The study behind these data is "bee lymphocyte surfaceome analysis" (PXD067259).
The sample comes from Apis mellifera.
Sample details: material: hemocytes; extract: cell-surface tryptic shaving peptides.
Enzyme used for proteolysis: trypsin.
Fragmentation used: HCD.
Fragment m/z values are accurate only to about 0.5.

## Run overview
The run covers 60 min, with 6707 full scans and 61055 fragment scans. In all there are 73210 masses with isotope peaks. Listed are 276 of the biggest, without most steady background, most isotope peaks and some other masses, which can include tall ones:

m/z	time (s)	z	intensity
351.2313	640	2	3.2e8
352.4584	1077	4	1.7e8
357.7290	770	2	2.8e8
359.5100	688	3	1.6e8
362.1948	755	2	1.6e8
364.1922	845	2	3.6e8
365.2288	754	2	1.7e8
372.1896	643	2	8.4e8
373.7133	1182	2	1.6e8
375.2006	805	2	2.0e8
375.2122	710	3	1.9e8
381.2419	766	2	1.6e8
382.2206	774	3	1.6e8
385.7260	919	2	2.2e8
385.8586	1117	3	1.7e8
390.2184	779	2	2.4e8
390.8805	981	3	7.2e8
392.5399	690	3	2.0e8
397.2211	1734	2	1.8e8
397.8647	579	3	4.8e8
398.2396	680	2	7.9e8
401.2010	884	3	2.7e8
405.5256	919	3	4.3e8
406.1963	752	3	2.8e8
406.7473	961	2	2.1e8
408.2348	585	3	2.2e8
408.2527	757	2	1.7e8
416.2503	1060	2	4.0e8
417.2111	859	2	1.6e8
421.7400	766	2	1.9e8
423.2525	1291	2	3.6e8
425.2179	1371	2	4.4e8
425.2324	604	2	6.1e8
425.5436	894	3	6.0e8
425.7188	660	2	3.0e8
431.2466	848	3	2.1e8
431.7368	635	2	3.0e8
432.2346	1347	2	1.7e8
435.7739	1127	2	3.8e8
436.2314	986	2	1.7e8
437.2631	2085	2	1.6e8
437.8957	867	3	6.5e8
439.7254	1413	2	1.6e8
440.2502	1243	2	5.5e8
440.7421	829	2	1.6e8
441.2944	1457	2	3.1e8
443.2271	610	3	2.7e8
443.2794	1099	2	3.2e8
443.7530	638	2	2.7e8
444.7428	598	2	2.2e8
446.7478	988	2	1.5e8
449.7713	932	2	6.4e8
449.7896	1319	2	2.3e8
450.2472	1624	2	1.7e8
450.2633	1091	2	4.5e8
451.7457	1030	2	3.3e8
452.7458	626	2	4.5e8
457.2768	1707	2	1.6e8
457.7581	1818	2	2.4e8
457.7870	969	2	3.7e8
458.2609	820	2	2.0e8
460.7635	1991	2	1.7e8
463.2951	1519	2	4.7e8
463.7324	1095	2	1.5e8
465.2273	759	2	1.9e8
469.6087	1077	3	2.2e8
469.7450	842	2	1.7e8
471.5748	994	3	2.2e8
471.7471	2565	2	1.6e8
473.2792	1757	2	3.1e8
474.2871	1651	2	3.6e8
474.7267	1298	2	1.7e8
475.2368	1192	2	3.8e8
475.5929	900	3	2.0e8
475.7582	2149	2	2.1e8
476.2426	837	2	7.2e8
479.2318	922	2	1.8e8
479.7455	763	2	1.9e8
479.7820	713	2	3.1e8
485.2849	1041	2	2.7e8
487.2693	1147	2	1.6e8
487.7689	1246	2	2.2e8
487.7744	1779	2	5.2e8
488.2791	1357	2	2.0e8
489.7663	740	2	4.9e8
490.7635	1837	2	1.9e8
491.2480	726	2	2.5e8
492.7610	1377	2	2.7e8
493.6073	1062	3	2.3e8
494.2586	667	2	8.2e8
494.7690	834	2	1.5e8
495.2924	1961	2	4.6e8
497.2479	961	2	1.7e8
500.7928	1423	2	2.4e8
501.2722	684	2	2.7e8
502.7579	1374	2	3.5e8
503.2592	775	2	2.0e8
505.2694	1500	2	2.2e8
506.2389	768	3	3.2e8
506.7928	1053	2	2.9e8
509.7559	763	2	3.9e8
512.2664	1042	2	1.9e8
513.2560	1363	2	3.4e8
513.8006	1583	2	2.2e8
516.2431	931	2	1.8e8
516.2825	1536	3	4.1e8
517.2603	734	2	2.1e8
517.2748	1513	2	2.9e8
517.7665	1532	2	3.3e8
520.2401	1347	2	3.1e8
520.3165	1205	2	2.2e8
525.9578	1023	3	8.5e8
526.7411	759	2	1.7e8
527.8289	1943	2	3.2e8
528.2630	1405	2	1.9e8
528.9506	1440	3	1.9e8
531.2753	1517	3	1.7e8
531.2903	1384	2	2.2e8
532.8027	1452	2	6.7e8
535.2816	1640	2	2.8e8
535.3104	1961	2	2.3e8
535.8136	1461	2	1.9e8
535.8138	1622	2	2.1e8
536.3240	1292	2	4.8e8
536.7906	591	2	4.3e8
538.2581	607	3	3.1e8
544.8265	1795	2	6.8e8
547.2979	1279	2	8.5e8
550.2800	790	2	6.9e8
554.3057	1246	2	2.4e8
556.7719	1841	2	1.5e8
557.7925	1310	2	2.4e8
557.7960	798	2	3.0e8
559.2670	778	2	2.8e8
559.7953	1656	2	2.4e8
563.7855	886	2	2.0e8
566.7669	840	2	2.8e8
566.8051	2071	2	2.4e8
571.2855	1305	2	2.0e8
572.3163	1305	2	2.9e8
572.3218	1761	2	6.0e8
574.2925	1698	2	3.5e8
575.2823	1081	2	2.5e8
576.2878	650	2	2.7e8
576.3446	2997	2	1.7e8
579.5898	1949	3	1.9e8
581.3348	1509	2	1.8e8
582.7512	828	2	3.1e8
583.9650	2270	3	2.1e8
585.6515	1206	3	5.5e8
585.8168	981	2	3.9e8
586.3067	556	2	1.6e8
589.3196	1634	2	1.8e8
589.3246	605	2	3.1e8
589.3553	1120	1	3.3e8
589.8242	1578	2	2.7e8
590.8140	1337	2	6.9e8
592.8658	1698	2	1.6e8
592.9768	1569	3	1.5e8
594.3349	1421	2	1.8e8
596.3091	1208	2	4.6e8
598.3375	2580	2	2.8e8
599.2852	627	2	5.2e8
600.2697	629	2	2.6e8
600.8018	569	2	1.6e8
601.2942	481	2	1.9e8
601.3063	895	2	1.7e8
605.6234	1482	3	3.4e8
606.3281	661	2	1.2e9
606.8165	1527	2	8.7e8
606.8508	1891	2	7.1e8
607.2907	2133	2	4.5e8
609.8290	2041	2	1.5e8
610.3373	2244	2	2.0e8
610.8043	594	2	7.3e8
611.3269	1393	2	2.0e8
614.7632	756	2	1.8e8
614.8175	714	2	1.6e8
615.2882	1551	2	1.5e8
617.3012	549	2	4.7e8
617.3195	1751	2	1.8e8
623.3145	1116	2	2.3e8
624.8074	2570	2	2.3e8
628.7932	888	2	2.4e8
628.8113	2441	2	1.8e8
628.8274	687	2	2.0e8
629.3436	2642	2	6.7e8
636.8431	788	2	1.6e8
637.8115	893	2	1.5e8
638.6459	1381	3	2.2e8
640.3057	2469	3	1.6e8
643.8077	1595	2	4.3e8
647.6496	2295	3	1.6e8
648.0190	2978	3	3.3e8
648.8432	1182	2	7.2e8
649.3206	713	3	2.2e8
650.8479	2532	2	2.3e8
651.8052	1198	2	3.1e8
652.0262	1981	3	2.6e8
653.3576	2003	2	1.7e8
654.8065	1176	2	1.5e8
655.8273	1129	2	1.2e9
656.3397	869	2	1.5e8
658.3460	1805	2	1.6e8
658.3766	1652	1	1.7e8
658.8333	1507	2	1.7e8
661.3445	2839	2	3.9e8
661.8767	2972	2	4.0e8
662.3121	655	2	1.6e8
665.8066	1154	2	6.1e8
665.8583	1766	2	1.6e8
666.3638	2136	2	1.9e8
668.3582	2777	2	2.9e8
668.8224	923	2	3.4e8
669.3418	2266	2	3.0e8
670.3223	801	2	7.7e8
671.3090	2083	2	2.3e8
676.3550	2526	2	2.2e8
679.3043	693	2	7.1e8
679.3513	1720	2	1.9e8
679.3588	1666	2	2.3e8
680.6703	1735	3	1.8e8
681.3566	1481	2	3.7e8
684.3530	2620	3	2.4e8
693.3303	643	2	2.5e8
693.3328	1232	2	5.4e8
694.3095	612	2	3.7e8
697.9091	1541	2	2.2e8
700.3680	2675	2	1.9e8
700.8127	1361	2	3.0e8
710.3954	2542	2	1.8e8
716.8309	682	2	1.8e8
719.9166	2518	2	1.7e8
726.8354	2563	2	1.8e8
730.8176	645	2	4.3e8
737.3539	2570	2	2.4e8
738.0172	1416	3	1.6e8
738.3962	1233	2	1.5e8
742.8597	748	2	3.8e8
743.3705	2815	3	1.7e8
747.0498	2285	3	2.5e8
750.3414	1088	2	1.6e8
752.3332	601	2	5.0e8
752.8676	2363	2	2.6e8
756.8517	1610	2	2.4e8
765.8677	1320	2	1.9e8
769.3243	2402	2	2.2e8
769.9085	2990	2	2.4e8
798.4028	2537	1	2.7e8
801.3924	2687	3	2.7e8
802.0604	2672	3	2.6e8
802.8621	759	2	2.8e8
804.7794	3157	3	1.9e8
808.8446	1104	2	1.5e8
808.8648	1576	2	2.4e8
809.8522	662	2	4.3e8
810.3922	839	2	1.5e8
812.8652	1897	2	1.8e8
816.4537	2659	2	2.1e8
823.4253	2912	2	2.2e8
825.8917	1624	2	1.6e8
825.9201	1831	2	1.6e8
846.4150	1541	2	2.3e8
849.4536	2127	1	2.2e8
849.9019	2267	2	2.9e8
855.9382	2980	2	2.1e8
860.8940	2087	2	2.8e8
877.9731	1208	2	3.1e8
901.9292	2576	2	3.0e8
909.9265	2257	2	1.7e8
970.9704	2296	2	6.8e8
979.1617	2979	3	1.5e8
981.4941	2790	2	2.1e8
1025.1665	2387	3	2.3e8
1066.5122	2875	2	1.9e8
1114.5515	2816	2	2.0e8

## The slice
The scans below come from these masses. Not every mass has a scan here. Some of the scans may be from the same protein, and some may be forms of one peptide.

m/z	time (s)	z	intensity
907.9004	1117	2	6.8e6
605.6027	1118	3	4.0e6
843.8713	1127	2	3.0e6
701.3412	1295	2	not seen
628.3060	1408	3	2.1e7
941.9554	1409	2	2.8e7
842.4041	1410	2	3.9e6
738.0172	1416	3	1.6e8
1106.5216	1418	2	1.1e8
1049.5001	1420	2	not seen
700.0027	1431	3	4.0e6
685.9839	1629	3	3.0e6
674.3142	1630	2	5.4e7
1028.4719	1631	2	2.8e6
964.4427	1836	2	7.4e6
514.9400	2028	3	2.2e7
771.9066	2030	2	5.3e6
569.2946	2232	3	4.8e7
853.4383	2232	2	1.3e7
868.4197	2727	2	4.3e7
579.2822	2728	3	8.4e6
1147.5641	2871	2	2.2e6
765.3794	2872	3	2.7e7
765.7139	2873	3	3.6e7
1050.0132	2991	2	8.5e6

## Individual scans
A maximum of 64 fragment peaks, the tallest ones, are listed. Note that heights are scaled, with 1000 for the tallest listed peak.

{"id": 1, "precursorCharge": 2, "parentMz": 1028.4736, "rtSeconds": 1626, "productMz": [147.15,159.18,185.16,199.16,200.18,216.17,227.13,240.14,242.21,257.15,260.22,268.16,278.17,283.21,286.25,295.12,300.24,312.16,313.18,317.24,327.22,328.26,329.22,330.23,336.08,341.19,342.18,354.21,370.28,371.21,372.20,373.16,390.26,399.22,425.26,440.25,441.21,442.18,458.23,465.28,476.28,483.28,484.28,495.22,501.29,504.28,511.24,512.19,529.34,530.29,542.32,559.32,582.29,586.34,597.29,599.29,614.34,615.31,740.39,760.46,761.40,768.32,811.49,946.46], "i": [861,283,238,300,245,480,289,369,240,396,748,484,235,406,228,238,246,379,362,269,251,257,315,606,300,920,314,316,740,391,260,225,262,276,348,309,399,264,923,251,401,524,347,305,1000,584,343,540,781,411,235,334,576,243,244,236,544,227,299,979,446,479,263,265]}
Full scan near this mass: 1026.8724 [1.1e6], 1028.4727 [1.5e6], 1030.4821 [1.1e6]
Annotated peaks: 147.15 [y1+ +Q] | 260.22 [y2+ +I] | 760.46 [y7+] | 946.46 [y8+ +W] | 330.23 [b3+ +NSQ] | 458.23 [b4+ +Q] | 529.34 [b5+ +A] | 811.49 [b8+ +PGQ] | 242.21 [y2-H2O+] | 370.28 [y3-H2O+] | 185.16 [b2-NH3+] | 312.16 [b3-H2O+] | 440.25 [b4-H2O+] | 441.21 [b4-NH3+] | 159.18 [immonium W] | 761.40 [y7+ 13C]
Top candidate: NSQQAPGQSPDWPSTSQIQ (prob. 90%)

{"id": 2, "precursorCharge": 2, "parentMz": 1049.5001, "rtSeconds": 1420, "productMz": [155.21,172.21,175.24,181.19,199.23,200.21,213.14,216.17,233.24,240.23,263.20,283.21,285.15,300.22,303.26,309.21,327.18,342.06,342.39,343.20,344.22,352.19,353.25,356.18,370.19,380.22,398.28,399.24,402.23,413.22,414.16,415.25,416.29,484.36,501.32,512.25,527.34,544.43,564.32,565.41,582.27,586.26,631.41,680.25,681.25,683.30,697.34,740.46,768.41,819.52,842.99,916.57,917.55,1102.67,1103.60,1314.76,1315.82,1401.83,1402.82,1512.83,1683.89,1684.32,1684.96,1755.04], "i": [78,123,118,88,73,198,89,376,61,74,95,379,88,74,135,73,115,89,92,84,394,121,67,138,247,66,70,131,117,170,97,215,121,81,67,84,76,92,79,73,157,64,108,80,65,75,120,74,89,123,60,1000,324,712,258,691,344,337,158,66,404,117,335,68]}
Annotated peaks: 175.24 [y1+ +R] | 303.26 [y2+ +Q] | 416.29 [y3+ +I] | 544.43 [y4+ +Q] | 631.41 [y5+ +S] | 819.52 [y7+ +ST] | 916.57 [y8+ +P] | 1102.67 [y9+ +W] | 1314.76 [y11+ +PD] | 1401.83 [y12+ +S] | 1683.89 [y15+ +PGQ] | 1755.04 [y16+ +A] | 216.17 [b2+ +SQ] | 344.22 [b3+ +Q] | 415.25 [b4+ +A] | 512.25 [b5+ +P] | 697.34 [b7+ +GQ] | 285.15 [y2-H2O+] | 399.24 [y3-NH3+] | 527.34 [y4-NH3+] | 1512.83 [y13-NH3+] | 199.23 [b2-NH3+] | 327.18 [b3-NH3+] | 680.25 [b7-NH3+] | 484.36 [a5+] | 917.55 [y8+ 13C] | 1103.60 [y9+ 13C] | 1315.82 [y11+ 13C] | 1402.82 [y12+ 13C]
Top candidate: SQQAPGQSPDWPSTSQIQR (prob. 99%)

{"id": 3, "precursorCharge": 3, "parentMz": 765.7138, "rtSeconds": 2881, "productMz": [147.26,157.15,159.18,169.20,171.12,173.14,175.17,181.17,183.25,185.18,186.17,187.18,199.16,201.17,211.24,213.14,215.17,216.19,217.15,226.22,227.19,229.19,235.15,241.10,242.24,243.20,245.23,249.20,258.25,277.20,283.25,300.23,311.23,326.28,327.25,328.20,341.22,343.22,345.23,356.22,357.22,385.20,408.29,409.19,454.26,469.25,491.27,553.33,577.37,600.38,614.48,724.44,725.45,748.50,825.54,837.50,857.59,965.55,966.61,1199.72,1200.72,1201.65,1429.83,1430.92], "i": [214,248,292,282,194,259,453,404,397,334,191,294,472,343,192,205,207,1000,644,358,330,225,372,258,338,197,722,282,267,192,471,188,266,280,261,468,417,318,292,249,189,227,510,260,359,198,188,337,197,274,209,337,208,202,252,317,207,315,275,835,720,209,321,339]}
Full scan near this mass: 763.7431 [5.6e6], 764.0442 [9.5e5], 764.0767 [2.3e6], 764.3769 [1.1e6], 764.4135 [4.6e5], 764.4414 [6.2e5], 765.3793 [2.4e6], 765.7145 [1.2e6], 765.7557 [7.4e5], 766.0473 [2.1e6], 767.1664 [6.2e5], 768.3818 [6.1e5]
Annotated peaks: 175.17 [y1+ +R] | 343.22 [y3+ +PA] | 577.37 [y5+ +SF] | 724.44 [y6+ +F] | 837.50 [y7+ +I] | 965.55 [y8+ +Q] | 1199.72 [y10+ +PH] | 600.38 [y10++] | 1429.83 [y12+ +TE] | 216.19 [b2+ +SQ] | 345.23 [b3+ +E] | 173.14 [b3++] | 157.15 [y1-H2O+] | 229.19 [y2-NH3+] | 326.28 [y3-NH3+] | 199.16 [b2-NH3+] | 328.20 [b3-NH3+] | 725.45 [y6+ 13C] | 1200.72 [y10+ 13C] | 1430.92 [y12+ 13C]
Top candidate: SQEPFYITEPHQIFSFPAR isolated at M+1 (prob. 99%)

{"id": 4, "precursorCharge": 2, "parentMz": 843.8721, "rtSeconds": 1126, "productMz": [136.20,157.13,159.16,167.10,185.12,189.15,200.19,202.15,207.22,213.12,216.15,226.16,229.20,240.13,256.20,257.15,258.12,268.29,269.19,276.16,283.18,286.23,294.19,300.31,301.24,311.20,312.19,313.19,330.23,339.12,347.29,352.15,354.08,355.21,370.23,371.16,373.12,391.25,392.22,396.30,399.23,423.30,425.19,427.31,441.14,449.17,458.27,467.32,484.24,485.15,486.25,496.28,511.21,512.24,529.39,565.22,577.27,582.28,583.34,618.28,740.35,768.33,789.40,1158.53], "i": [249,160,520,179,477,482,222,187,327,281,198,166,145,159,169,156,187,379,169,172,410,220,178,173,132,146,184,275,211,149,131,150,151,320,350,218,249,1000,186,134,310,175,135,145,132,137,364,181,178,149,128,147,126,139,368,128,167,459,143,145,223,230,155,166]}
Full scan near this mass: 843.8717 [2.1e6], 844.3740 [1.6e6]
Relative to scan 1, the neutral mass is about 369.20 Da lighter. Recurring here: that scan's b3+, b4+ and b5+. Shifted by that mass: scan 1's y7+ to 391.25 (y4+ here), y8+ to 577.27 (y5+ here).
Annotated peaks: 207.22 [y2+ +TS] | 294.19 [y3+ +S] | 391.25 [y4+ +P] | 577.27 [y5+ +W] | 789.40 [y7+ +PD] | 1158.53 [y11+] | 202.15 [b2+ +NS] | 330.23 [b3+ +Q] | 458.27 [b4+ +Q] | 529.39 [b5+ +A] | 189.15 [y2-H2O+] | 276.16 [y3-H2O+] | 185.12 [b2-NH3+] | 312.19 [b3-H2O+] | 313.19 [b3-NH3+] | 511.21 [b5-H2O+] | 512.24 [b5-NH3+] | 159.16 [immonium W] | 392.22 [y4+ 13C]
Top candidate: NSQQAPGQSPDWPSTS (prob. 99%)

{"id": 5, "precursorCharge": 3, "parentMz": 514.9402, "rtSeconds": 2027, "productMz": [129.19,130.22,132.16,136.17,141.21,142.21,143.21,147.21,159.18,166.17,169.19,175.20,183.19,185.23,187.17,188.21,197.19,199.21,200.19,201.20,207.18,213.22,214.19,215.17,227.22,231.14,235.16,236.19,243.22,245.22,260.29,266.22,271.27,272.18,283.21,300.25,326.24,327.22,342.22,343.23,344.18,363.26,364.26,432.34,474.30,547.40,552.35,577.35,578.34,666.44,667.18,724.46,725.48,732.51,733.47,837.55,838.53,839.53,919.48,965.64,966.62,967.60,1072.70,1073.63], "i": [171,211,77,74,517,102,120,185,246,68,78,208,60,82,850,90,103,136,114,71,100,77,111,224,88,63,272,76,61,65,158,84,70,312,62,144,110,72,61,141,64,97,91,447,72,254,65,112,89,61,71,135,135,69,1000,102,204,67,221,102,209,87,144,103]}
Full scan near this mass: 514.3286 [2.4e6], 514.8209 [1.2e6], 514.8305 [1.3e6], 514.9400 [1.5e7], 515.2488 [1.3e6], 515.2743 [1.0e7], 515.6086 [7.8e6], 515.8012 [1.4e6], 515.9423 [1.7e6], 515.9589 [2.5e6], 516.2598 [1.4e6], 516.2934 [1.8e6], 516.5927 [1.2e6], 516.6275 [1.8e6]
Annotated peaks: 175.20 [y1+ +R] | 343.23 [y3+ +PA] | 577.35 [y5+ +SF] | 724.46 [y6+ +F] | 837.55 [y7+ +I] | 965.64 [y8+ +Q] | 215.17 [b2+ +IT] | 966.62 [b8+] | 474.30 [y8-H2O++] | 197.19 [b2-H2O+] | 187.17 [a2+] | 326.24 [b3-H2O+ or y3-NH3+] | 967.60 [b8+ 13C]
Top candidate: ITEPHQIFSFPAR (prob. 99%)

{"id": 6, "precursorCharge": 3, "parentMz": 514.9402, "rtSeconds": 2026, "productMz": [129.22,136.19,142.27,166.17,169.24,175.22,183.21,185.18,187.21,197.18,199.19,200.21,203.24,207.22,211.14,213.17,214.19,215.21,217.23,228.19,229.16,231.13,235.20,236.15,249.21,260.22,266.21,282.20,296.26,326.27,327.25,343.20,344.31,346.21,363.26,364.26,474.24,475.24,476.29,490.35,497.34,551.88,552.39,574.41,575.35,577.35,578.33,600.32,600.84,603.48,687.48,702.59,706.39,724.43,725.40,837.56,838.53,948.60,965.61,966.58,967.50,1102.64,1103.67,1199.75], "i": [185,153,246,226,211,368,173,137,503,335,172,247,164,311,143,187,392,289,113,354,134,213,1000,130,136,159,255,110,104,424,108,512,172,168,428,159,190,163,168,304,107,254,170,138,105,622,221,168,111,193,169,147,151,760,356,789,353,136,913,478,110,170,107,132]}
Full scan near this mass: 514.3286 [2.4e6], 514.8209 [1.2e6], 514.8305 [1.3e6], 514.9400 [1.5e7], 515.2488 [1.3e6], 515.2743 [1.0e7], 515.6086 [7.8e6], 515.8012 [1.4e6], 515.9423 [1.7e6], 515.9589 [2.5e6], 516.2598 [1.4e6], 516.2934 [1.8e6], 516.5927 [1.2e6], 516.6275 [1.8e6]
The same precursor as scan 5 and at about the same time. Shared peaks include scan 5's y1+, y3+, y5+, y6+, y7+ and y8+.
Annotated peaks: 175.22 [y1+ +R] | 343.20 [y3+ +PA] | 490.35 [y4+ +F] | 577.35 [y5+ +S] | 724.43 [y6+ +F] | 837.56 [y7+ +I] | 965.61 [y8+ +Q] | 1102.64 [y9+ +H] | 551.88 [y9++] | 1199.75 [y10+ +P] | 600.32 [y10++] | 706.39 [b6+] | 228.19 [y2-H2O+] | 197.18 [b2-H2O+] | 187.21 [a2+] | 326.27 [b3-H2O+ or y3-NH3+] | 948.60 [b8-H2O+ or y8-NH3+] | 725.40 [y6+ 13C] | 838.53 [y7+ 13C] | 1103.67 [y9+ 13C]
Top candidate: ITEPHQIFSFPAR (prob. 99%)

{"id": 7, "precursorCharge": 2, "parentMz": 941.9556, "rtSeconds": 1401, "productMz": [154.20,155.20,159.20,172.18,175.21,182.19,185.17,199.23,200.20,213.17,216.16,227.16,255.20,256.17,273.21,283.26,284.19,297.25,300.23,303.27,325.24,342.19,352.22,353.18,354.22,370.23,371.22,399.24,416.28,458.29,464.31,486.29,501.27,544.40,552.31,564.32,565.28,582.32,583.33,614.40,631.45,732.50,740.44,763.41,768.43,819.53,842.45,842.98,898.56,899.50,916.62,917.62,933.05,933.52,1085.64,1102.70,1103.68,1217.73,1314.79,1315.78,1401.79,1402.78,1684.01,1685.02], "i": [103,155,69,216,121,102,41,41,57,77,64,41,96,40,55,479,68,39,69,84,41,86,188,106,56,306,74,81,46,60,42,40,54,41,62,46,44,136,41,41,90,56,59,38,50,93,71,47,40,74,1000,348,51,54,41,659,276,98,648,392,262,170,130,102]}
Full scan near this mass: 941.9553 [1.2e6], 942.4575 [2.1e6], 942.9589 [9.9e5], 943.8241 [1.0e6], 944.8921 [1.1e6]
Compared with scan 2, the neutral mass is about 215.09 Da lighter. Recurring here: that scan's y4+, y5+, y7+, y8+, y9+, y11+, y12+ and y15+. Moved by the same mass: scan 2's b4+ to 200.20 (b2+ here), b5+ to 297.25 (b3+ here).
Annotated peaks: 175.21 [y1+ +R] | 303.27 [y2+ +Q] | 416.28 [y3+ +I] | 544.40 [y4+ +Q] | 631.45 [y5+ +S] | 732.50 [y6+ +T] | 819.53 [y7+ +S] | 916.62 [y8+ +P] | 1102.70 [y9+ +W] | 1217.73 [y10+ +D] | 1314.79 [y11+ +P] | 1401.79 [y12+ +S] | 1684.01 [y15+ +PGQ] | 842.45 [y15++] | 200.20 [b2+ +QA] | 297.25 [b3+ +P] | 614.40 [y5-NH3+] | 898.56 [y8-H2O+] | 899.50 [y8-NH3+] | 1085.64 [y9-NH3+] | 182.19 [b2-H2O+] | 464.31 [b5-H2O+] | 552.31 [b6-NH3+] | 763.41 [b8-H2O+] | 172.18 [a2+] | 933.05 [precursor-H2O++] | 159.20 [immonium W] | 917.62 [y8+ 13C] | 1103.68 [y9+ 13C] | 1315.78 [y11+ 13C] | 1402.78 [y12+ 13C] | 1685.02 [y15+ 13C]
Top candidate: QAPGQSPDWPSTSQIQR (prob. 99%)

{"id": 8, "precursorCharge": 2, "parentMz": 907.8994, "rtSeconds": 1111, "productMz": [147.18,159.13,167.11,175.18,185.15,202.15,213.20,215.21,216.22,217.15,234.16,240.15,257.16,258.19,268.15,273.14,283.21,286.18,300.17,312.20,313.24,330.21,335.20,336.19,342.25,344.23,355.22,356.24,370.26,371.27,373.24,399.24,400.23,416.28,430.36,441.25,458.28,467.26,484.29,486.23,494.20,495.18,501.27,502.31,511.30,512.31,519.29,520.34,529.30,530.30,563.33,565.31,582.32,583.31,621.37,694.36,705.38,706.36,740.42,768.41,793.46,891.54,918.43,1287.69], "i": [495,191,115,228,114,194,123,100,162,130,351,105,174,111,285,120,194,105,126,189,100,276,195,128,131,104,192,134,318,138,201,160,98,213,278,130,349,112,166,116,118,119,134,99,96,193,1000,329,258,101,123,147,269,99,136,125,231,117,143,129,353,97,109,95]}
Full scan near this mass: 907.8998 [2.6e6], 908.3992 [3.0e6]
Compared with scan 4, this peptide measures about 128.05 Da heavier. Recurring here: scan 4's b2+, b3+, b4+ and b5+. Moved by the same mass: that scan's y2+ to 335.20 (y3+ here), y4+ to 519.29 (y5+ here), y5+ to 705.38 (y6+ here).
Annotated peaks: 147.18 [y1+ +Q] | 234.16 [y2+ +S] | 335.20 [y3+ +T] | 519.29 [y5+ +PS] | 705.38 [y6+ +W] | 202.15 [b2+ +NS] | 330.21 [b3+ +Q] | 458.28 [b4+ +Q] | 529.30 [b5+ +A] | 185.15 [b2-NH3+] | 312.20 [b3-H2O+] | 441.25 [b4-NH3+] | 511.30 [b5-H2O+] | 512.31 [b5-NH3+] | 793.46 [b8-H2O+] | 501.27 [a5+ or y5-H2O+] | 159.13 [immonium W] | 520.34 [y5+ 13C] | 530.30 [b5+ 13C] | 706.36 [y6+ 13C]
Top candidate: NSQQAPGQSPDWPSTSQ (prob. 99%)

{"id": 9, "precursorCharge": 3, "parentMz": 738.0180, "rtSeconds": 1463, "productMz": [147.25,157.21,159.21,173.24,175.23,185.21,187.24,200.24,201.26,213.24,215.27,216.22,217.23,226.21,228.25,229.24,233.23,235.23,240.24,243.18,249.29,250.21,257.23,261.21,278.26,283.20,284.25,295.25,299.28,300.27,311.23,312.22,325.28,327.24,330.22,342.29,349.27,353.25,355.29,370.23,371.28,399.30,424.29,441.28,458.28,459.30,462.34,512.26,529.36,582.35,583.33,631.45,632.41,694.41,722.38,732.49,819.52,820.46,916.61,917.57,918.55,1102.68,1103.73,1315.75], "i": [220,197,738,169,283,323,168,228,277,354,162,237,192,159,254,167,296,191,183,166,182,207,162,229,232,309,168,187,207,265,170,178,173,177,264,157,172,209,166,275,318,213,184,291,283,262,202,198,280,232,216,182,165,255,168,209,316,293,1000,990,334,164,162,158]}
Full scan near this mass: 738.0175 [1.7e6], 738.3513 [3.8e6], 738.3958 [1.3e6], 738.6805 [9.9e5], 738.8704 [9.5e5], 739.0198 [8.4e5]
Against scan 2, this peptide measures about 114.05 Da heavier. Recurring here: that scan's y1+, y5+, y7+, y8+ and y9+. Shifted by that mass: that scan's b2+ to 330.22 (b3+ here), b3+ to 458.28 (b4+ here), b4+ to 529.36 (b5+ here).
Annotated peaks: 175.23 [y1+ +R] | 631.45 [y5+] | 732.49 [y6+ +T] | 819.52 [y7+ +S] | 916.61 [y8+ +P] | 1102.68 [y9+ +W] | 330.22 [b3+ +NSQ] | 458.28 [b4+ +Q] | 529.36 [b5+ +A] | 157.21 [y1-H2O+] | 399.30 [y3-NH3+] | 185.21 [b2-NH3+] | 312.22 [b3-H2O+] | 441.28 [b4-NH3+] | 512.26 [b5-NH3+] | 159.21 [immonium W]
Top candidate: NSQQAPGQSPDWPSTSQIQR (prob. 90%)

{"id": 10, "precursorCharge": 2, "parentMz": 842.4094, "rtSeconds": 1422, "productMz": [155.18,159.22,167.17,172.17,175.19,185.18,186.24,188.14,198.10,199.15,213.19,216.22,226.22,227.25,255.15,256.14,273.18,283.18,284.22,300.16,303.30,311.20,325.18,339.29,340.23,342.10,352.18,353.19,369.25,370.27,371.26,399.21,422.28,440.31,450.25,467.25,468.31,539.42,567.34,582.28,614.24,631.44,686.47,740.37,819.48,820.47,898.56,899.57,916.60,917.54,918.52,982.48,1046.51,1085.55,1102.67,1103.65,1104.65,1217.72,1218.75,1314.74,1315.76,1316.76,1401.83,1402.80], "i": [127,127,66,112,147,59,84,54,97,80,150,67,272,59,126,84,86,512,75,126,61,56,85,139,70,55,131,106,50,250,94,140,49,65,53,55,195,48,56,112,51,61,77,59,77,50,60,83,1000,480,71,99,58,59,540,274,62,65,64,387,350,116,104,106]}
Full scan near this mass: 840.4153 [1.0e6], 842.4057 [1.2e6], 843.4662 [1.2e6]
Against scan 7, the neutral mass is about 199.09 Da lighter. The two peak together, so the shorter may have broken off the longer in the ion source. Shared peaks include scan 7's y2+, y5+, y7+, y8+, y9+, y10+, y11+ and y12+.
Annotated peaks: 175.19 [y1+ +R] | 303.30 [y2+ +Q] | 631.44 [y5+ +SQI] | 819.48 [y7+ +ST] | 916.60 [y8+ +P] | 1102.67 [y9+ +W] | 1217.72 [y10+ +D] | 1314.74 [y11+ +P] | 1401.83 [y12+ +S] | 155.18 [b2+ +PG] | 283.18 [b3+ +Q] | 370.27 [b4+ +S] | 467.25 [b5+ +P] | 582.28 [b6+ +D] | 898.56 [y8-H2O+] | 899.57 [y8-NH3+] | 1085.55 [y9-NH3+] | 352.18 [b4-H2O+] | 450.25 [b5-NH3+] | 255.15 [a3+] | 740.37 [a7+] | 159.22 [immonium W] | 820.47 [y7+ 13C] | 917.54 [y8+ 13C] | 1103.65 [y9+ 13C] | 1315.76 [y11+ 13C] | 1402.80 [y12+ 13C]
Top candidate: PGQSPDWPSTSQIQR (prob. 99%)

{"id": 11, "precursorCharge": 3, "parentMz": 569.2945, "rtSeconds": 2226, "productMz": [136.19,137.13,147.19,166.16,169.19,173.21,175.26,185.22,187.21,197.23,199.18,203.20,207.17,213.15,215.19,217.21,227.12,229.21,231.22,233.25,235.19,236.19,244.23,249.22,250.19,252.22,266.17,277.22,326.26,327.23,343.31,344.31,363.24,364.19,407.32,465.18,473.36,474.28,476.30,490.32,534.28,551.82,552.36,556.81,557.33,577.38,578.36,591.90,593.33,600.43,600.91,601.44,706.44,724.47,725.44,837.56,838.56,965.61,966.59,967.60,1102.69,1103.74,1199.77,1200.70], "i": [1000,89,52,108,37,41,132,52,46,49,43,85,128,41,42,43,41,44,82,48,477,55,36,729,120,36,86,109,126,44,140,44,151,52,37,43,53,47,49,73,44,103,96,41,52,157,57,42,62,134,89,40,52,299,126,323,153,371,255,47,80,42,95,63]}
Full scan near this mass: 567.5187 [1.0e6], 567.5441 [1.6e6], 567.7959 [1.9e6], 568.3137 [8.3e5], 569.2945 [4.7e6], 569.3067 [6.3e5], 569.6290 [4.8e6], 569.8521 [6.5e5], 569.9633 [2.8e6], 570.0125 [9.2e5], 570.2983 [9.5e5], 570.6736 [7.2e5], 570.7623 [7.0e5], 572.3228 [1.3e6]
Relative to scan 5, this peptide measures about 163.06 Da heavier. Recurring here: scan 5's y1+, y3+, y5+, y6+, y7+ and y8+.
Annotated peaks: 175.26 [y1+ +R] | 343.31 [y3+ +PA] | 490.32 [y4+ +F] | 577.38 [y5+ +S] | 724.47 [y6+ +F] | 837.56 [y7+ +I] | 965.61 [y8+ +Q] | 1102.69 [y9+ +H] | 551.82 [y9++] | 1199.77 [y10+ +P] | 277.22 [b2+ +YI] | 229.21 [y2-NH3+] | 326.26 [y3-NH3+] | 473.36 [y4-NH3+] | 249.22 [a2+] | 136.19 [immonium Y] | 578.36 [y5+ 13C] | 725.44 [y6+ 13C] | 838.56 [y7+ 13C] | 966.59 [y8+ 13C] | 1103.74 [y9+ 13C] | 1200.70 [y10+ 13C]
Top candidate: YITEPHQIFSFPAR (prob. 99%)

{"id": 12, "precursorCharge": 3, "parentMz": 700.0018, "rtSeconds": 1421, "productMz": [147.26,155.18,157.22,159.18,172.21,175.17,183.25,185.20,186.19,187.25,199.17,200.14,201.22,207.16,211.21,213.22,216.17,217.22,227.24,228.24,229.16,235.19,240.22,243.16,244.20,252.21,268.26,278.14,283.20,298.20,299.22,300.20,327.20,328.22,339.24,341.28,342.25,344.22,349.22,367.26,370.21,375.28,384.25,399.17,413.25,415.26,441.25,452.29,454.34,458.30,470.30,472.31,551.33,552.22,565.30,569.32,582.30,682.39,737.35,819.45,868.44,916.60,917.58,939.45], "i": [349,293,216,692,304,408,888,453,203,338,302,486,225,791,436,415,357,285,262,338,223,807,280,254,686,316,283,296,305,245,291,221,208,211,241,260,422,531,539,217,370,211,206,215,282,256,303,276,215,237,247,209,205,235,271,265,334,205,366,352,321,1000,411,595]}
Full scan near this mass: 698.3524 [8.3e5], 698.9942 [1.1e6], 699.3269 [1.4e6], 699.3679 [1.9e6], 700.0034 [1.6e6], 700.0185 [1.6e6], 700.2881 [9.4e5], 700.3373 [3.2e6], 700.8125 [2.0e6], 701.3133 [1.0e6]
Same neutral mass as scan 2, in a different charge state and at about the same time. Recurring here: scan 2's b2+, b3+, b4+, y1+, y7+ and y8+.
Annotated peaks: 175.17 [y1+ +R] | 819.45 [y7+] | 916.60 [y8+ +P] | 216.17 [b2+ +SQ] | 344.22 [b3+ +Q] | 415.26 [b4+ +A] | 569.32 [b6+ +PG] | 441.25 [b9++ +QSP] | 157.22 [y1-H2O+] | 327.20 [b3-NH3+] | 551.33 [b6-H2O+] | 552.22 [y9++ or b6-NH3+] | 159.18 [immonium W] | 917.58 [y8+ 13C]
Top candidate: SQQAPGQSPDWPSTSQIQR (prob. 90%)

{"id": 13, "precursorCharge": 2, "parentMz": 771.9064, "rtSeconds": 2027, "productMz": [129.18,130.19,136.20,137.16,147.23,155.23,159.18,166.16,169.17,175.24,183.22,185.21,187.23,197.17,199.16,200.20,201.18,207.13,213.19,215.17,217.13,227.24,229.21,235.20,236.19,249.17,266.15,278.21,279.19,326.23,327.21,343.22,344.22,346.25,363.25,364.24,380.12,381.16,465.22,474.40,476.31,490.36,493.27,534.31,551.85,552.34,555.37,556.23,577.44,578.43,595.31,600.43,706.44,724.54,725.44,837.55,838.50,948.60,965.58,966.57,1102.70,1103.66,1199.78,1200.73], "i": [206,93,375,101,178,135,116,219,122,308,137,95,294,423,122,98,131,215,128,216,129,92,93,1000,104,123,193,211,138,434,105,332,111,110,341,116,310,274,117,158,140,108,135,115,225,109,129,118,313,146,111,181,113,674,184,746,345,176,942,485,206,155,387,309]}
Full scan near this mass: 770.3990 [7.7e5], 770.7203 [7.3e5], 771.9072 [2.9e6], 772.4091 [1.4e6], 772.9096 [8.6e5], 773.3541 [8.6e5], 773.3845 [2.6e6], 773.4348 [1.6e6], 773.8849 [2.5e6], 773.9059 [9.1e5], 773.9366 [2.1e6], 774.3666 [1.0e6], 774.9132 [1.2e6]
Same neutral mass as scan 5, at another charge and at about the same time. The peaks in common include that scan's b2+, y1+, y3+, y5+, y6+, y7+ and y8+.
Annotated peaks: 175.24 [y1+ +R] | 343.22 [y3+ +PA] | 490.36 [y4+ +F] | 577.44 [y5+ +S] | 724.54 [y6+ +F] | 837.55 [y7+ +I] | 965.58 [y8+ +Q] | 1102.70 [y9+ +H] | 551.85 [y9++] | 1199.78 [y10+ +P] | 600.43 [y10++] | 215.17 [b2+ +IT] | 578.43 [b5+ +EPH] | 706.44 [b6+ +Q] | 229.21 [y2-NH3+] | 197.17 [b2-H2O+] | 326.23 [b3-H2O+] | 187.23 [a2+] | 948.60 [b8-H2O+ or y8-NH3+] | 725.44 [y6+ 13C] | 838.50 [y7+ 13C] | 1103.66 [y9+ 13C]
Top candidate: ITEPHQIFSFPAR (prob. 99%)

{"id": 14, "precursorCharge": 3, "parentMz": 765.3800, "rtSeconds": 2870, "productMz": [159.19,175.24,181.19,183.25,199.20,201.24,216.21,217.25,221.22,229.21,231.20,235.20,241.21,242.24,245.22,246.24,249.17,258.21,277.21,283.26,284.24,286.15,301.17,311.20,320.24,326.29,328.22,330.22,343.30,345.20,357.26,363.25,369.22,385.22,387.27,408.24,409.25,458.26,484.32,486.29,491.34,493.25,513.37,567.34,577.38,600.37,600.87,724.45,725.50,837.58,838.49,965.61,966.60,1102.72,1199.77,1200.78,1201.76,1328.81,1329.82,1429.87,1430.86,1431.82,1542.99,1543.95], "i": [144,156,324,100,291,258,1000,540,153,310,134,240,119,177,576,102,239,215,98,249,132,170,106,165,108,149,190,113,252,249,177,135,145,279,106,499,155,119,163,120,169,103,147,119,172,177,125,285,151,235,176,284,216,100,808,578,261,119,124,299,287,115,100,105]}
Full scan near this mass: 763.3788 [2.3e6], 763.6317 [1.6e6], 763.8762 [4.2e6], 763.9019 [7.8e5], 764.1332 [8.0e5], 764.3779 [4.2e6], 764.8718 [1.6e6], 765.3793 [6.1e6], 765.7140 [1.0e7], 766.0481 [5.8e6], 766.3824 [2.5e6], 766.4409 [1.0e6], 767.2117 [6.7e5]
Against scan 11, the neutral mass is about 588.26 Da heavier. Recurring here: scan 11's y1+, y3+, y5+, y6+, y7+, y8+, y9+ and y10+.
Annotated peaks: 175.24 [y1+ +R] | 246.24 [y2+ +A] | 343.30 [y3+ +P] | 577.38 [y5+ +SF] | 724.45 [y6+ +F] | 837.58 [y7+ +I] | 965.61 [y8+ +Q] | 1102.72 [y9+ +H] | 1199.77 [y10+ +P] | 600.37 [y10++] | 1328.81 [y11+ +E] | 1429.87 [y12+ +T] | 1542.99 [y13+ +I] | 216.21 [b2+ +SQ] | 345.20 [b3+ +E] | 1329.82 [b11+] | 229.21 [y2-NH3+] | 326.29 [y3-NH3+] | 199.20 [b2-NH3+] | 328.22 [b3-NH3+] | 725.50 [y6+ 13C] | 1200.78 [y10+ 13C] | 1430.86 [y12+ 13C] | 1543.95 [y13+ 13C]
Top candidate: SQEPFYITEPHQIFSFPAR (prob. 99%)

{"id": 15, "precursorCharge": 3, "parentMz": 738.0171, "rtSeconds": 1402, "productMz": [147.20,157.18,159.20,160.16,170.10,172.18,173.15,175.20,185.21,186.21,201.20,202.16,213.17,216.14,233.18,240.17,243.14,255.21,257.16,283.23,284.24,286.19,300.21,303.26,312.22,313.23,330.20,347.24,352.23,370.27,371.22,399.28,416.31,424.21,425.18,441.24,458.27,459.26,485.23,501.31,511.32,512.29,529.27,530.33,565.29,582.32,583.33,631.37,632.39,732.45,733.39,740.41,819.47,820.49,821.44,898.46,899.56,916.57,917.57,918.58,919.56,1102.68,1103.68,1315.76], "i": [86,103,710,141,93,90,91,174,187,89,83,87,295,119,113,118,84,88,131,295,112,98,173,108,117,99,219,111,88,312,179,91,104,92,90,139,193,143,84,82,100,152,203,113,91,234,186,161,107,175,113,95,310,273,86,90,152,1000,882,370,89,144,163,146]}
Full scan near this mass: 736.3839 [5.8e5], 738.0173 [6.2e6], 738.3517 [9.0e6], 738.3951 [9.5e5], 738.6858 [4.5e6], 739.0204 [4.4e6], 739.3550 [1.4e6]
The same precursor as scan 9. Shared peaks include that scan's b4+, b5+, y1+, y5+, y6+, y7+, y8+ and y9+.
Annotated peaks: 175.20 [y1+ +R] | 303.26 [y2+ +Q] | 416.31 [y3+ +I] | 631.37 [y5+ +SQ] | 732.45 [y6+ +T] | 819.47 [y7+ +S] | 916.57 [y8+ +P] | 1102.68 [y9+ +W] | 202.16 [b2+ +NS] | 330.20 [b3+ +Q] | 458.27 [b4+ +Q] | 529.27 [b5+ +A] | 898.46 [b9+] | 157.18 [y1-H2O+] | 286.19 [y2-NH3+] | 399.28 [y3-NH3+] | 312.22 [b3-H2O+] | 441.24 [b4-NH3+] | 511.32 [b5-H2O+] | 512.29 [b5-NH3+] | 501.31 [a5+] | 159.20 [immonium W]
Top candidate: NSQQAPGQSPDWPSTSQIQR (prob. 99%)

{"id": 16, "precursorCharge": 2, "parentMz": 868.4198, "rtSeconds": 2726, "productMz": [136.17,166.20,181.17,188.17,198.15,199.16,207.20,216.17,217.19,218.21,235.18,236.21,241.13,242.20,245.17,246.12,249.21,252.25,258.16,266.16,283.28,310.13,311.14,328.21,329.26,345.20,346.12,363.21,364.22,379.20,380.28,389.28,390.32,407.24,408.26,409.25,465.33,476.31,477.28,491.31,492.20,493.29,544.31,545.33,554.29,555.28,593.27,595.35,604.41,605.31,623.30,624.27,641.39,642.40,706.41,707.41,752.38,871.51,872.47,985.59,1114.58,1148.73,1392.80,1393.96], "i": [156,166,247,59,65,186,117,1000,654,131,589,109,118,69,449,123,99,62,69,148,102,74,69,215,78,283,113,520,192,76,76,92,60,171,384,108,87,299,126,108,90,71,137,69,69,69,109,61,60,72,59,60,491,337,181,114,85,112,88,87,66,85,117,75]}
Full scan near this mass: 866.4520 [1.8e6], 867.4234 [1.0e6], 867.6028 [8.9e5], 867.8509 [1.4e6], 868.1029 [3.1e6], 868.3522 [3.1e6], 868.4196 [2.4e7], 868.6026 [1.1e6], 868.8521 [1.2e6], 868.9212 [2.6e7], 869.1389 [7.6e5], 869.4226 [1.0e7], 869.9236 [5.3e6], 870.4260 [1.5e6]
Compared with scan 14, the neutral mass is about 558.29 Da lighter. The peaks in common include that scan's b2+ and b3+. Moved by the same mass: scan 14's y6+ to 166.20 (y1+ here), y8+ to 407.24 (y3+ here), y9+ to 544.31 (y4+ here), y10+ to 641.39 (y5+ here), y12+ to 871.51 (y7+ here).
Annotated peaks: 166.20 [y1+ +F] | 407.24 [y3+ +QI] | 544.31 [y4+ +H] | 641.39 [y5+ +P] | 871.51 [y7+ +TE] | 216.17 [b2+ +SQ] | 345.20 [b3+ +E] | 752.38 [b6+ +PFY] | 389.28 [y3-H2O+] | 623.30 [y5-H2O+] | 624.27 [y5-NH3+] | 198.15 [b2-H2O+] | 199.16 [b2-NH3+] | 328.21 [b3-NH3+] | 188.17 [a2+] | 136.17 [immonium Y]
Top candidate: SQEPFYITEPHQIF (prob. 99%)

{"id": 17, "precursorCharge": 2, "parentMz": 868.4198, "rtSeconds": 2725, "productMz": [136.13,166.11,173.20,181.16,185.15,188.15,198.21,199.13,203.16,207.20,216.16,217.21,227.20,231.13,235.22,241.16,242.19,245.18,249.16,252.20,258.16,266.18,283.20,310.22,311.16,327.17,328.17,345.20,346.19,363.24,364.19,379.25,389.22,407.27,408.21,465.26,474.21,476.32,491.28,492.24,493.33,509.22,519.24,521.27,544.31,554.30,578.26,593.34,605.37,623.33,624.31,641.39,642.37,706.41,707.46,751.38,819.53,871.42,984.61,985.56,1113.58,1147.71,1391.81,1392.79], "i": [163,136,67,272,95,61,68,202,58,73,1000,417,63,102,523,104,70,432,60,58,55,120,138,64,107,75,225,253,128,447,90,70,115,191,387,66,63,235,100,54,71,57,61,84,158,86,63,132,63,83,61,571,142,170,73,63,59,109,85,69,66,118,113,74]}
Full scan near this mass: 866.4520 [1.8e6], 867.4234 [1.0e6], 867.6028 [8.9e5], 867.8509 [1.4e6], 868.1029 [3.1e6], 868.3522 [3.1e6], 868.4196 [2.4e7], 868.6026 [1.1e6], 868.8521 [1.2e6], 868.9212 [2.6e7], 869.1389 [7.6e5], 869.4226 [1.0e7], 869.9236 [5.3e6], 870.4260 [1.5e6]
Same precursor as scan 16 and at about the same time. The peaks in common include that scan's b2+, b3+, y1+, y3+, y4+, y5+ and y7+.
Annotated peaks: 166.11 [y1+ +F] | 407.27 [y3+ +QI] | 544.31 [y4+ +H] | 641.39 [y5+ +P] | 871.42 [y7+ +TE] | 984.61 [y8+ +I] | 1147.71 [y9+ +Y] | 1391.81 [y11+ +PF] | 216.16 [b2+ +SQ] | 345.20 [b3+ +E] | 389.22 [y3-H2O+] | 623.33 [y5-H2O+] | 198.21 [b2-H2O+] | 199.13 [b2-NH3+] | 327.17 [b3-H2O+] | 328.17 [b3-NH3+] | 188.15 [a2+] | 136.13 [immonium Y] | 642.37 [y5+ 13C] | 1392.79 [y11+ 13C]
Top candidate: SQEPFYITEPHQIF (prob. 99%)

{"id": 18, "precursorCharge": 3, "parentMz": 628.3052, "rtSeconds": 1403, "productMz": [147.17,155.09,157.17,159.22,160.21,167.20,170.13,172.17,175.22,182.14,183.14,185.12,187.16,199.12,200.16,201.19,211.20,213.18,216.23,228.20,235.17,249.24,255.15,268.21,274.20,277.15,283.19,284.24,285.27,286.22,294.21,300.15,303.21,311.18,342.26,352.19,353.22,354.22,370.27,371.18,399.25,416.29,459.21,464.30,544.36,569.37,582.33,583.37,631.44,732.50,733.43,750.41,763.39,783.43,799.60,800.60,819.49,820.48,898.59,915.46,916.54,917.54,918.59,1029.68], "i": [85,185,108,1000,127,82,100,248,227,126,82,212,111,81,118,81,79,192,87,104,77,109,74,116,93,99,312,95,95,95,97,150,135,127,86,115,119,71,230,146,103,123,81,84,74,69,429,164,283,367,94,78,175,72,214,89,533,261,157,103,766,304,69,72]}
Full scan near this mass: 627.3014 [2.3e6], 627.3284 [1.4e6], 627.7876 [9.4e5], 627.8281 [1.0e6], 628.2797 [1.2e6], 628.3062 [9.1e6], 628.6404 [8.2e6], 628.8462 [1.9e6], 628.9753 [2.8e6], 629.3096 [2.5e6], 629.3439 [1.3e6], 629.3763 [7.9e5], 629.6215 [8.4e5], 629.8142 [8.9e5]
The same neutral mass as scan 7, at another charge and at about the same time. Recurring here: that scan's y1+, y2+, y3+, y4+, y5+, y6+, y7+ and y8+.
Annotated peaks: 175.22 [y1+ +R] | 303.21 [y2+ +Q] | 416.29 [y3+ +I] | 544.36 [y4+ +Q] | 631.44 [y5+ +S] | 732.50 [y6+ +T] | 819.49 [y7+ +S] | 916.54 [y8+ +P] | 200.16 [b2+ +QA] | 569.37 [b6+] | 157.17 [y1-H2O+] | 286.22 [y2-NH3+] | 399.25 [y3-NH3+] | 182.14 [b2-H2O+] | 464.30 [b5-H2O+] | 763.39 [b8-H2O+] | 172.17 [a2+] | 159.22 [immonium W] | 733.43 [y6+ 13C] | 820.48 [y7+ 13C] | 917.54 [y8+ 13C]
Top candidate: QAPGQSPDWPSTSQIQR (prob. 99%)

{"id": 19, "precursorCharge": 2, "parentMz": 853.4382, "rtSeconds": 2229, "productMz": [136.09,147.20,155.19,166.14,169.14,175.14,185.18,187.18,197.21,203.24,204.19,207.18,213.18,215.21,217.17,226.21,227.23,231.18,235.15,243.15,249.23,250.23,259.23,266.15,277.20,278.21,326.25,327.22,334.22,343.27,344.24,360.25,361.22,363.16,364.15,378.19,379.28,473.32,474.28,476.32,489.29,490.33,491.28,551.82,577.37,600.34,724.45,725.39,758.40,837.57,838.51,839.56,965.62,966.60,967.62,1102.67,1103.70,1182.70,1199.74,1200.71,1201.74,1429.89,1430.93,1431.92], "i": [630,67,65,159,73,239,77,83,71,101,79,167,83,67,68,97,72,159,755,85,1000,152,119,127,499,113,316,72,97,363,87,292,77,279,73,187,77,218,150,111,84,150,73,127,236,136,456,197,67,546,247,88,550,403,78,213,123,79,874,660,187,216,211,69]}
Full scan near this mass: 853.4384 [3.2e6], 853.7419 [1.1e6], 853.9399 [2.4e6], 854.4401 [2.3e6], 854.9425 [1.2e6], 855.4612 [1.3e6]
The same neutral mass as scan 11, at another charge and at about the same time. The peaks in common include that scan's y4+, y5+, y6+, y7+, y8+, y9+, y9++ and y10+.
Annotated peaks: 175.14 [y1+ +R] | 343.27 [y3+ +PA] | 490.33 [y4+ +F] | 577.37 [y5+ +S] | 724.45 [y6+ +F] | 837.57 [y7+ +I] | 965.62 [y8+ +Q] | 1102.67 [y9+ +H] | 551.82 [y9++] | 1199.74 [y10+ +P] | 1429.89 [y12+ +TE] | 277.20 [b2+ +YI] | 378.19 [b3+ +T] | 326.25 [y3-NH3+] | 473.32 [y4-NH3+] | 1182.70 [y10-NH3+] | 259.23 [b2-H2O+] | 360.25 [b3-H2O+] | 489.29 [b4-H2O+] | 249.23 [a2+] | 725.39 [y6+ 13C] | 838.51 [y7+ 13C] | 966.60 [y8+ 13C] | 1103.70 [y9+ 13C] | 1200.71 [y10+ 13C] | 1430.93 [y12+ 13C]
Top candidate: YITEPHQIFSFPAR (prob. 99%)

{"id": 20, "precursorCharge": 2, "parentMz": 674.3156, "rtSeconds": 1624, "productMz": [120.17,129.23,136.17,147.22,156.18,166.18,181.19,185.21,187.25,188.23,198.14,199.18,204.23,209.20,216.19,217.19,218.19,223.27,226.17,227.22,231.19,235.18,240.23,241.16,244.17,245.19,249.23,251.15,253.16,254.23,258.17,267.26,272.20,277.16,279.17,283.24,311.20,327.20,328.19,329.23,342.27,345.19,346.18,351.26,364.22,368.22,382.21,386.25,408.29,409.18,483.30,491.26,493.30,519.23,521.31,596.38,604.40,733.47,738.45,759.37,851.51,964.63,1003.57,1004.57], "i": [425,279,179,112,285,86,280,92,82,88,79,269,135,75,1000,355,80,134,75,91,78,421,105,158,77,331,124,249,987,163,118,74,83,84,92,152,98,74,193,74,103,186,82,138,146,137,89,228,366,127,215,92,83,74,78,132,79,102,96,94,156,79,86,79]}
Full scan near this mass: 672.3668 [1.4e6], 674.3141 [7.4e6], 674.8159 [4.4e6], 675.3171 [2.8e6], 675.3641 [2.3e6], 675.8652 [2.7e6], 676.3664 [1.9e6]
Compared with scan 16, this peptide measures about 388.21 Da lighter. The peaks in common include that scan's b2+ and b3+. Moved by the same mass: that scan's y4+ to 156.18 (y1+ here), y5+ to 253.16 (y2+ here), y7+ to 483.30 (y4+ here).
Annotated peaks: 156.18 [y1+ +H] | 253.16 [y2+ +P] | 382.21 [y3+ +E] | 483.30 [y4+ +T] | 596.38 [y5+ +I] | 759.37 [y6+ +Y] | 1003.57 [y8+ +PF] | 216.19 [b2+ +SQ] | 345.19 [b3+ +E] | 235.18 [y2-H2O+] | 364.22 [y3-H2O+] | 198.14 [b2-H2O+] | 199.18 [b2-NH3+] | 327.20 [b3-H2O+] | 328.19 [b3-NH3+] | 188.23 [a2+] | 120.17 [immonium F] | 136.17 [immonium Y]
Top candidate: SQEPFYITEPH (prob. 99%)

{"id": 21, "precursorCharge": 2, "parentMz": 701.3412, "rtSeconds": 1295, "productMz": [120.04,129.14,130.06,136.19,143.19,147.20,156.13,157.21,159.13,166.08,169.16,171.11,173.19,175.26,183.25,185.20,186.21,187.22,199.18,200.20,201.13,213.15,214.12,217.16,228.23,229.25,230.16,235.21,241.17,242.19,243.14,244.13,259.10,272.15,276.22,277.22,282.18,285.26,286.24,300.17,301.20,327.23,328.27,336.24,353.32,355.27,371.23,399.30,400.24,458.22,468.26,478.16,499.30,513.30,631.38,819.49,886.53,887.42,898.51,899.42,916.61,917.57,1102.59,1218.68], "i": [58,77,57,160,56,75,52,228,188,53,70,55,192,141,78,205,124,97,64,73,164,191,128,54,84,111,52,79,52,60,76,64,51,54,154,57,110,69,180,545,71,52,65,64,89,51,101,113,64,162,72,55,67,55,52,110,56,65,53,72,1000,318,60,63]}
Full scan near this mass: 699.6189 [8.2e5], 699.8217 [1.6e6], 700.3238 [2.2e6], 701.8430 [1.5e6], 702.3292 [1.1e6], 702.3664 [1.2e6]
Compared with scan 10, the neutral mass is about 282.14 Da lighter. Shared peaks include that scan's y1+, y5+, y7+, y8+ and y9+. Shifted by that mass: scan 10's b5+ to 185.20 (b2+ here), b6+ to 300.17 (b3+ here).
Annotated peaks: 175.26 [y1+ +R] | 631.38 [y5+] | 819.49 [y7+ +ST] | 916.61 [y8+ +P] | 1102.59 [y9+ +W] | 185.20 [b2+ +SP] | 300.17 [b3+ +D] | 285.26 [y2-H2O+] | 286.24 [y2-NH3+] | 399.30 [y3-NH3+] | 898.51 [y8-H2O+] | 282.18 [b3-H2O+] | 468.26 [b4-H2O+] | 272.15 [a3+] | 458.22 [a4+] | 157.21 [a2+ or y1-H2O+] | 159.13 [immonium W] | 917.57 [y8+ 13C]
Top candidate: SPDWPSTSQIQR (prob. 99%)

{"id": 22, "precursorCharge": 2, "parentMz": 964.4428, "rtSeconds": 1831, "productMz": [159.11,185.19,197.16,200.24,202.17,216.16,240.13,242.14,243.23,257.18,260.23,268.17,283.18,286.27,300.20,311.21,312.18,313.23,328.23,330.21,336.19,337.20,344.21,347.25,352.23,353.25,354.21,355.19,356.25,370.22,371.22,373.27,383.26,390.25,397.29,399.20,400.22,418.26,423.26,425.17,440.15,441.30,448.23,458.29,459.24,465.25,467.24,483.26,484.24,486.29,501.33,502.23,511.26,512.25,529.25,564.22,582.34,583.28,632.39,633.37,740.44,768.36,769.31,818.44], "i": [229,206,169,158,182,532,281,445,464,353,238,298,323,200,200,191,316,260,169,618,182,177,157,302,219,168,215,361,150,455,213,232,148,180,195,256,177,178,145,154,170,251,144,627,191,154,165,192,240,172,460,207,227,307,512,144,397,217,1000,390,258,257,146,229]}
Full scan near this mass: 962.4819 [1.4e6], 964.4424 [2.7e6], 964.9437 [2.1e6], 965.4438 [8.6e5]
Compared with scan 8, the neutral mass is about 113.09 Da heavier. Shared peaks include that scan's b2+, b3+, b4+ and b5+. Moved by the same mass: scan 8's y1+ to 260.23 (y2+ here), y2+ to 347.25 (y3+ here), y3+ to 448.23 (y4+ here), y5+ to 632.39 (y6+ here), y6+ to 818.44 (y7+ here).
Annotated peaks: 260.23 [y2+ +QI] | 347.25 [y3+ +S] | 448.23 [y4+ +T] | 632.39 [y6+ +PS] | 818.44 [y7+ +W] | 202.17 [b2+ +NS] | 330.21 [b3+ +Q] | 458.29 [b4+ +Q] | 529.25 [b5+ +A] | 242.14 [y2-H2O+] | 185.19 [b2-NH3+] | 312.18 [b3-H2O+] | 440.15 [b4-H2O+] | 441.30 [b4-NH3+] | 511.26 [b5-H2O+] | 512.25 [b5-NH3+] | 501.33 [a5+] | 159.11 [immonium W] | 459.24 [b4+ 13C] | 633.37 [y6+ 13C]
Top candidate: NSQQAPGQSPDWPSTSQI (prob. 99%)

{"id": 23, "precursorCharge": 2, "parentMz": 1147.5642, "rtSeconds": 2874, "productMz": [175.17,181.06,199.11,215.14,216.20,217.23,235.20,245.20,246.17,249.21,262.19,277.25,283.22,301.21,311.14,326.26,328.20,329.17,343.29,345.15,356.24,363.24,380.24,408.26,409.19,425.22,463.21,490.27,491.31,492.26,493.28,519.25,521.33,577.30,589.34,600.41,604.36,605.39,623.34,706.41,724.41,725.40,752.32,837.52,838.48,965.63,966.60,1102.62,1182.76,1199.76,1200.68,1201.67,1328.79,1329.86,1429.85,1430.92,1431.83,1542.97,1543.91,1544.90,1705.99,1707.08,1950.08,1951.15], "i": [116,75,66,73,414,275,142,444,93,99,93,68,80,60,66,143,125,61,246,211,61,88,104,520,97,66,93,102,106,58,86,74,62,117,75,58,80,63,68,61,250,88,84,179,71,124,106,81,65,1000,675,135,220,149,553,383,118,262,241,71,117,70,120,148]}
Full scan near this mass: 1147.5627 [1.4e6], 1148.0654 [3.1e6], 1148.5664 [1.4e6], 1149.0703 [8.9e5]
Same neutral mass as scan 14, in a different charge state and at about the same time. Recurring here: scan 14's y7+, y8+, y9+, y10+, y10++, y11+, y12+ and y13+.
Annotated peaks: 175.17 [y1+ +R] | 343.29 [y3+ +PA] | 490.27 [y4+ +F] | 577.30 [y5+ +S] | 837.52 [y7+ +IF] | 965.63 [y8+ +Q] | 1102.62 [y9+ +H] | 1199.76 [y10+ +P] | 600.41 [y10++] | 1328.79 [y11+ +E] | 1429.85 [y12+ +T] | 1542.97 [y13+ +I] | 1705.99 [y14+ +Y] | 1950.08 [y16+ +PF] | 216.20 [b2+ +SQ] | 345.15 [b3+ +E] | 589.34 [b5+ +PF] | 752.32 [b6+ +Y] | 966.60 [b8+ +IT] | 326.26 [y3-NH3+] | 1182.76 [y10-NH3+] | 199.11 [b2-NH3+] | 328.20 [b3-NH3+] | 425.22 [b4-NH3+] | 724.41 [y6+ or a6+] | 838.48 [y7+ 13C] | 1200.68 [y10+ 13C] | 1329.86 [y11+ 13C] | 1430.92 [y12+ 13C] | 1543.91 [y13+ 13C] | 1707.08 [y14+ 13C] | 1951.15 [y16+ 13C]
Top candidate: SQEPFYITEPHQIFSFPAR (prob. 99%)

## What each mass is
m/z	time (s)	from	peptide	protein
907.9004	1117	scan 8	NSQQAPGQSPDWPSTSQ	Hex110
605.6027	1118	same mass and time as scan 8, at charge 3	NSQQAPGQSPDWPSTSQ	Hex110
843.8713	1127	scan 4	NSQQAPGQSPDWPSTS	Hex110
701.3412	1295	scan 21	SPDWPSTSQIQR	Hex110
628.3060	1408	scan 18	QAPGQSPDWPSTSQIQR	Hex110
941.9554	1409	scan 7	QAPGQSPDWPSTSQIQR	Hex110
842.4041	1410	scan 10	PGQSPDWPSTSQIQR	Hex110
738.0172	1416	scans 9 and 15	NSQQAPGQSPDWPSTSQIQR	Hex110
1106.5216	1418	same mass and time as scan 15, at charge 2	NSQQAPGQSPDWPSTSQIQR	Hex110
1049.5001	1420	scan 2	SQQAPGQSPDWPSTSQIQR	Hex110
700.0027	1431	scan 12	SQQAPGQSPDWPSTSQIQR	Hex110
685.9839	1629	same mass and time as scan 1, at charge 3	NSQQAPGQSPDWPSTSQIQ	Hex110
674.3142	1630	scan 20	SQEPFYITEPH	Hex110
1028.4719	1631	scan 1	NSQQAPGQSPDWPSTSQIQ	Hex110
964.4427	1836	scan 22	NSQQAPGQSPDWPSTSQI	Hex110
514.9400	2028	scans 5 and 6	ITEPHQIFSFPAR	Hex110
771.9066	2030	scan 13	ITEPHQIFSFPAR	Hex110
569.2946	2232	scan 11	YITEPHQIFSFPAR	Hex110
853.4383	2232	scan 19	YITEPHQIFSFPAR	Hex110
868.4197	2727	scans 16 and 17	SQEPFYITEPHQIF	Hex110
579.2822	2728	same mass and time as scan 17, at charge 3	SQEPFYITEPHQIF	Hex110
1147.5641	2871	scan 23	SQEPFYITEPHQIFSFPAR	Hex110
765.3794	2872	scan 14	SQEPFYITEPHQIFSFPAR	Hex110
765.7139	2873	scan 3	SQEPFYITEPHQIFSFPAR isolated at M+1	Hex110
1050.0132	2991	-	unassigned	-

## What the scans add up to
- Scans 1, 2, 3, 4, 5, 6, 7, 8, 9, 10, 11, 12, 13, 14, 15, 16, 17, 18, 19, 20, 21, 22 and 23: 14 peptides of Hexamerin 110 (Hex110, A0A7M6UMR7). These scans cover residues 579-598 and 606-624 of its 1010 residues.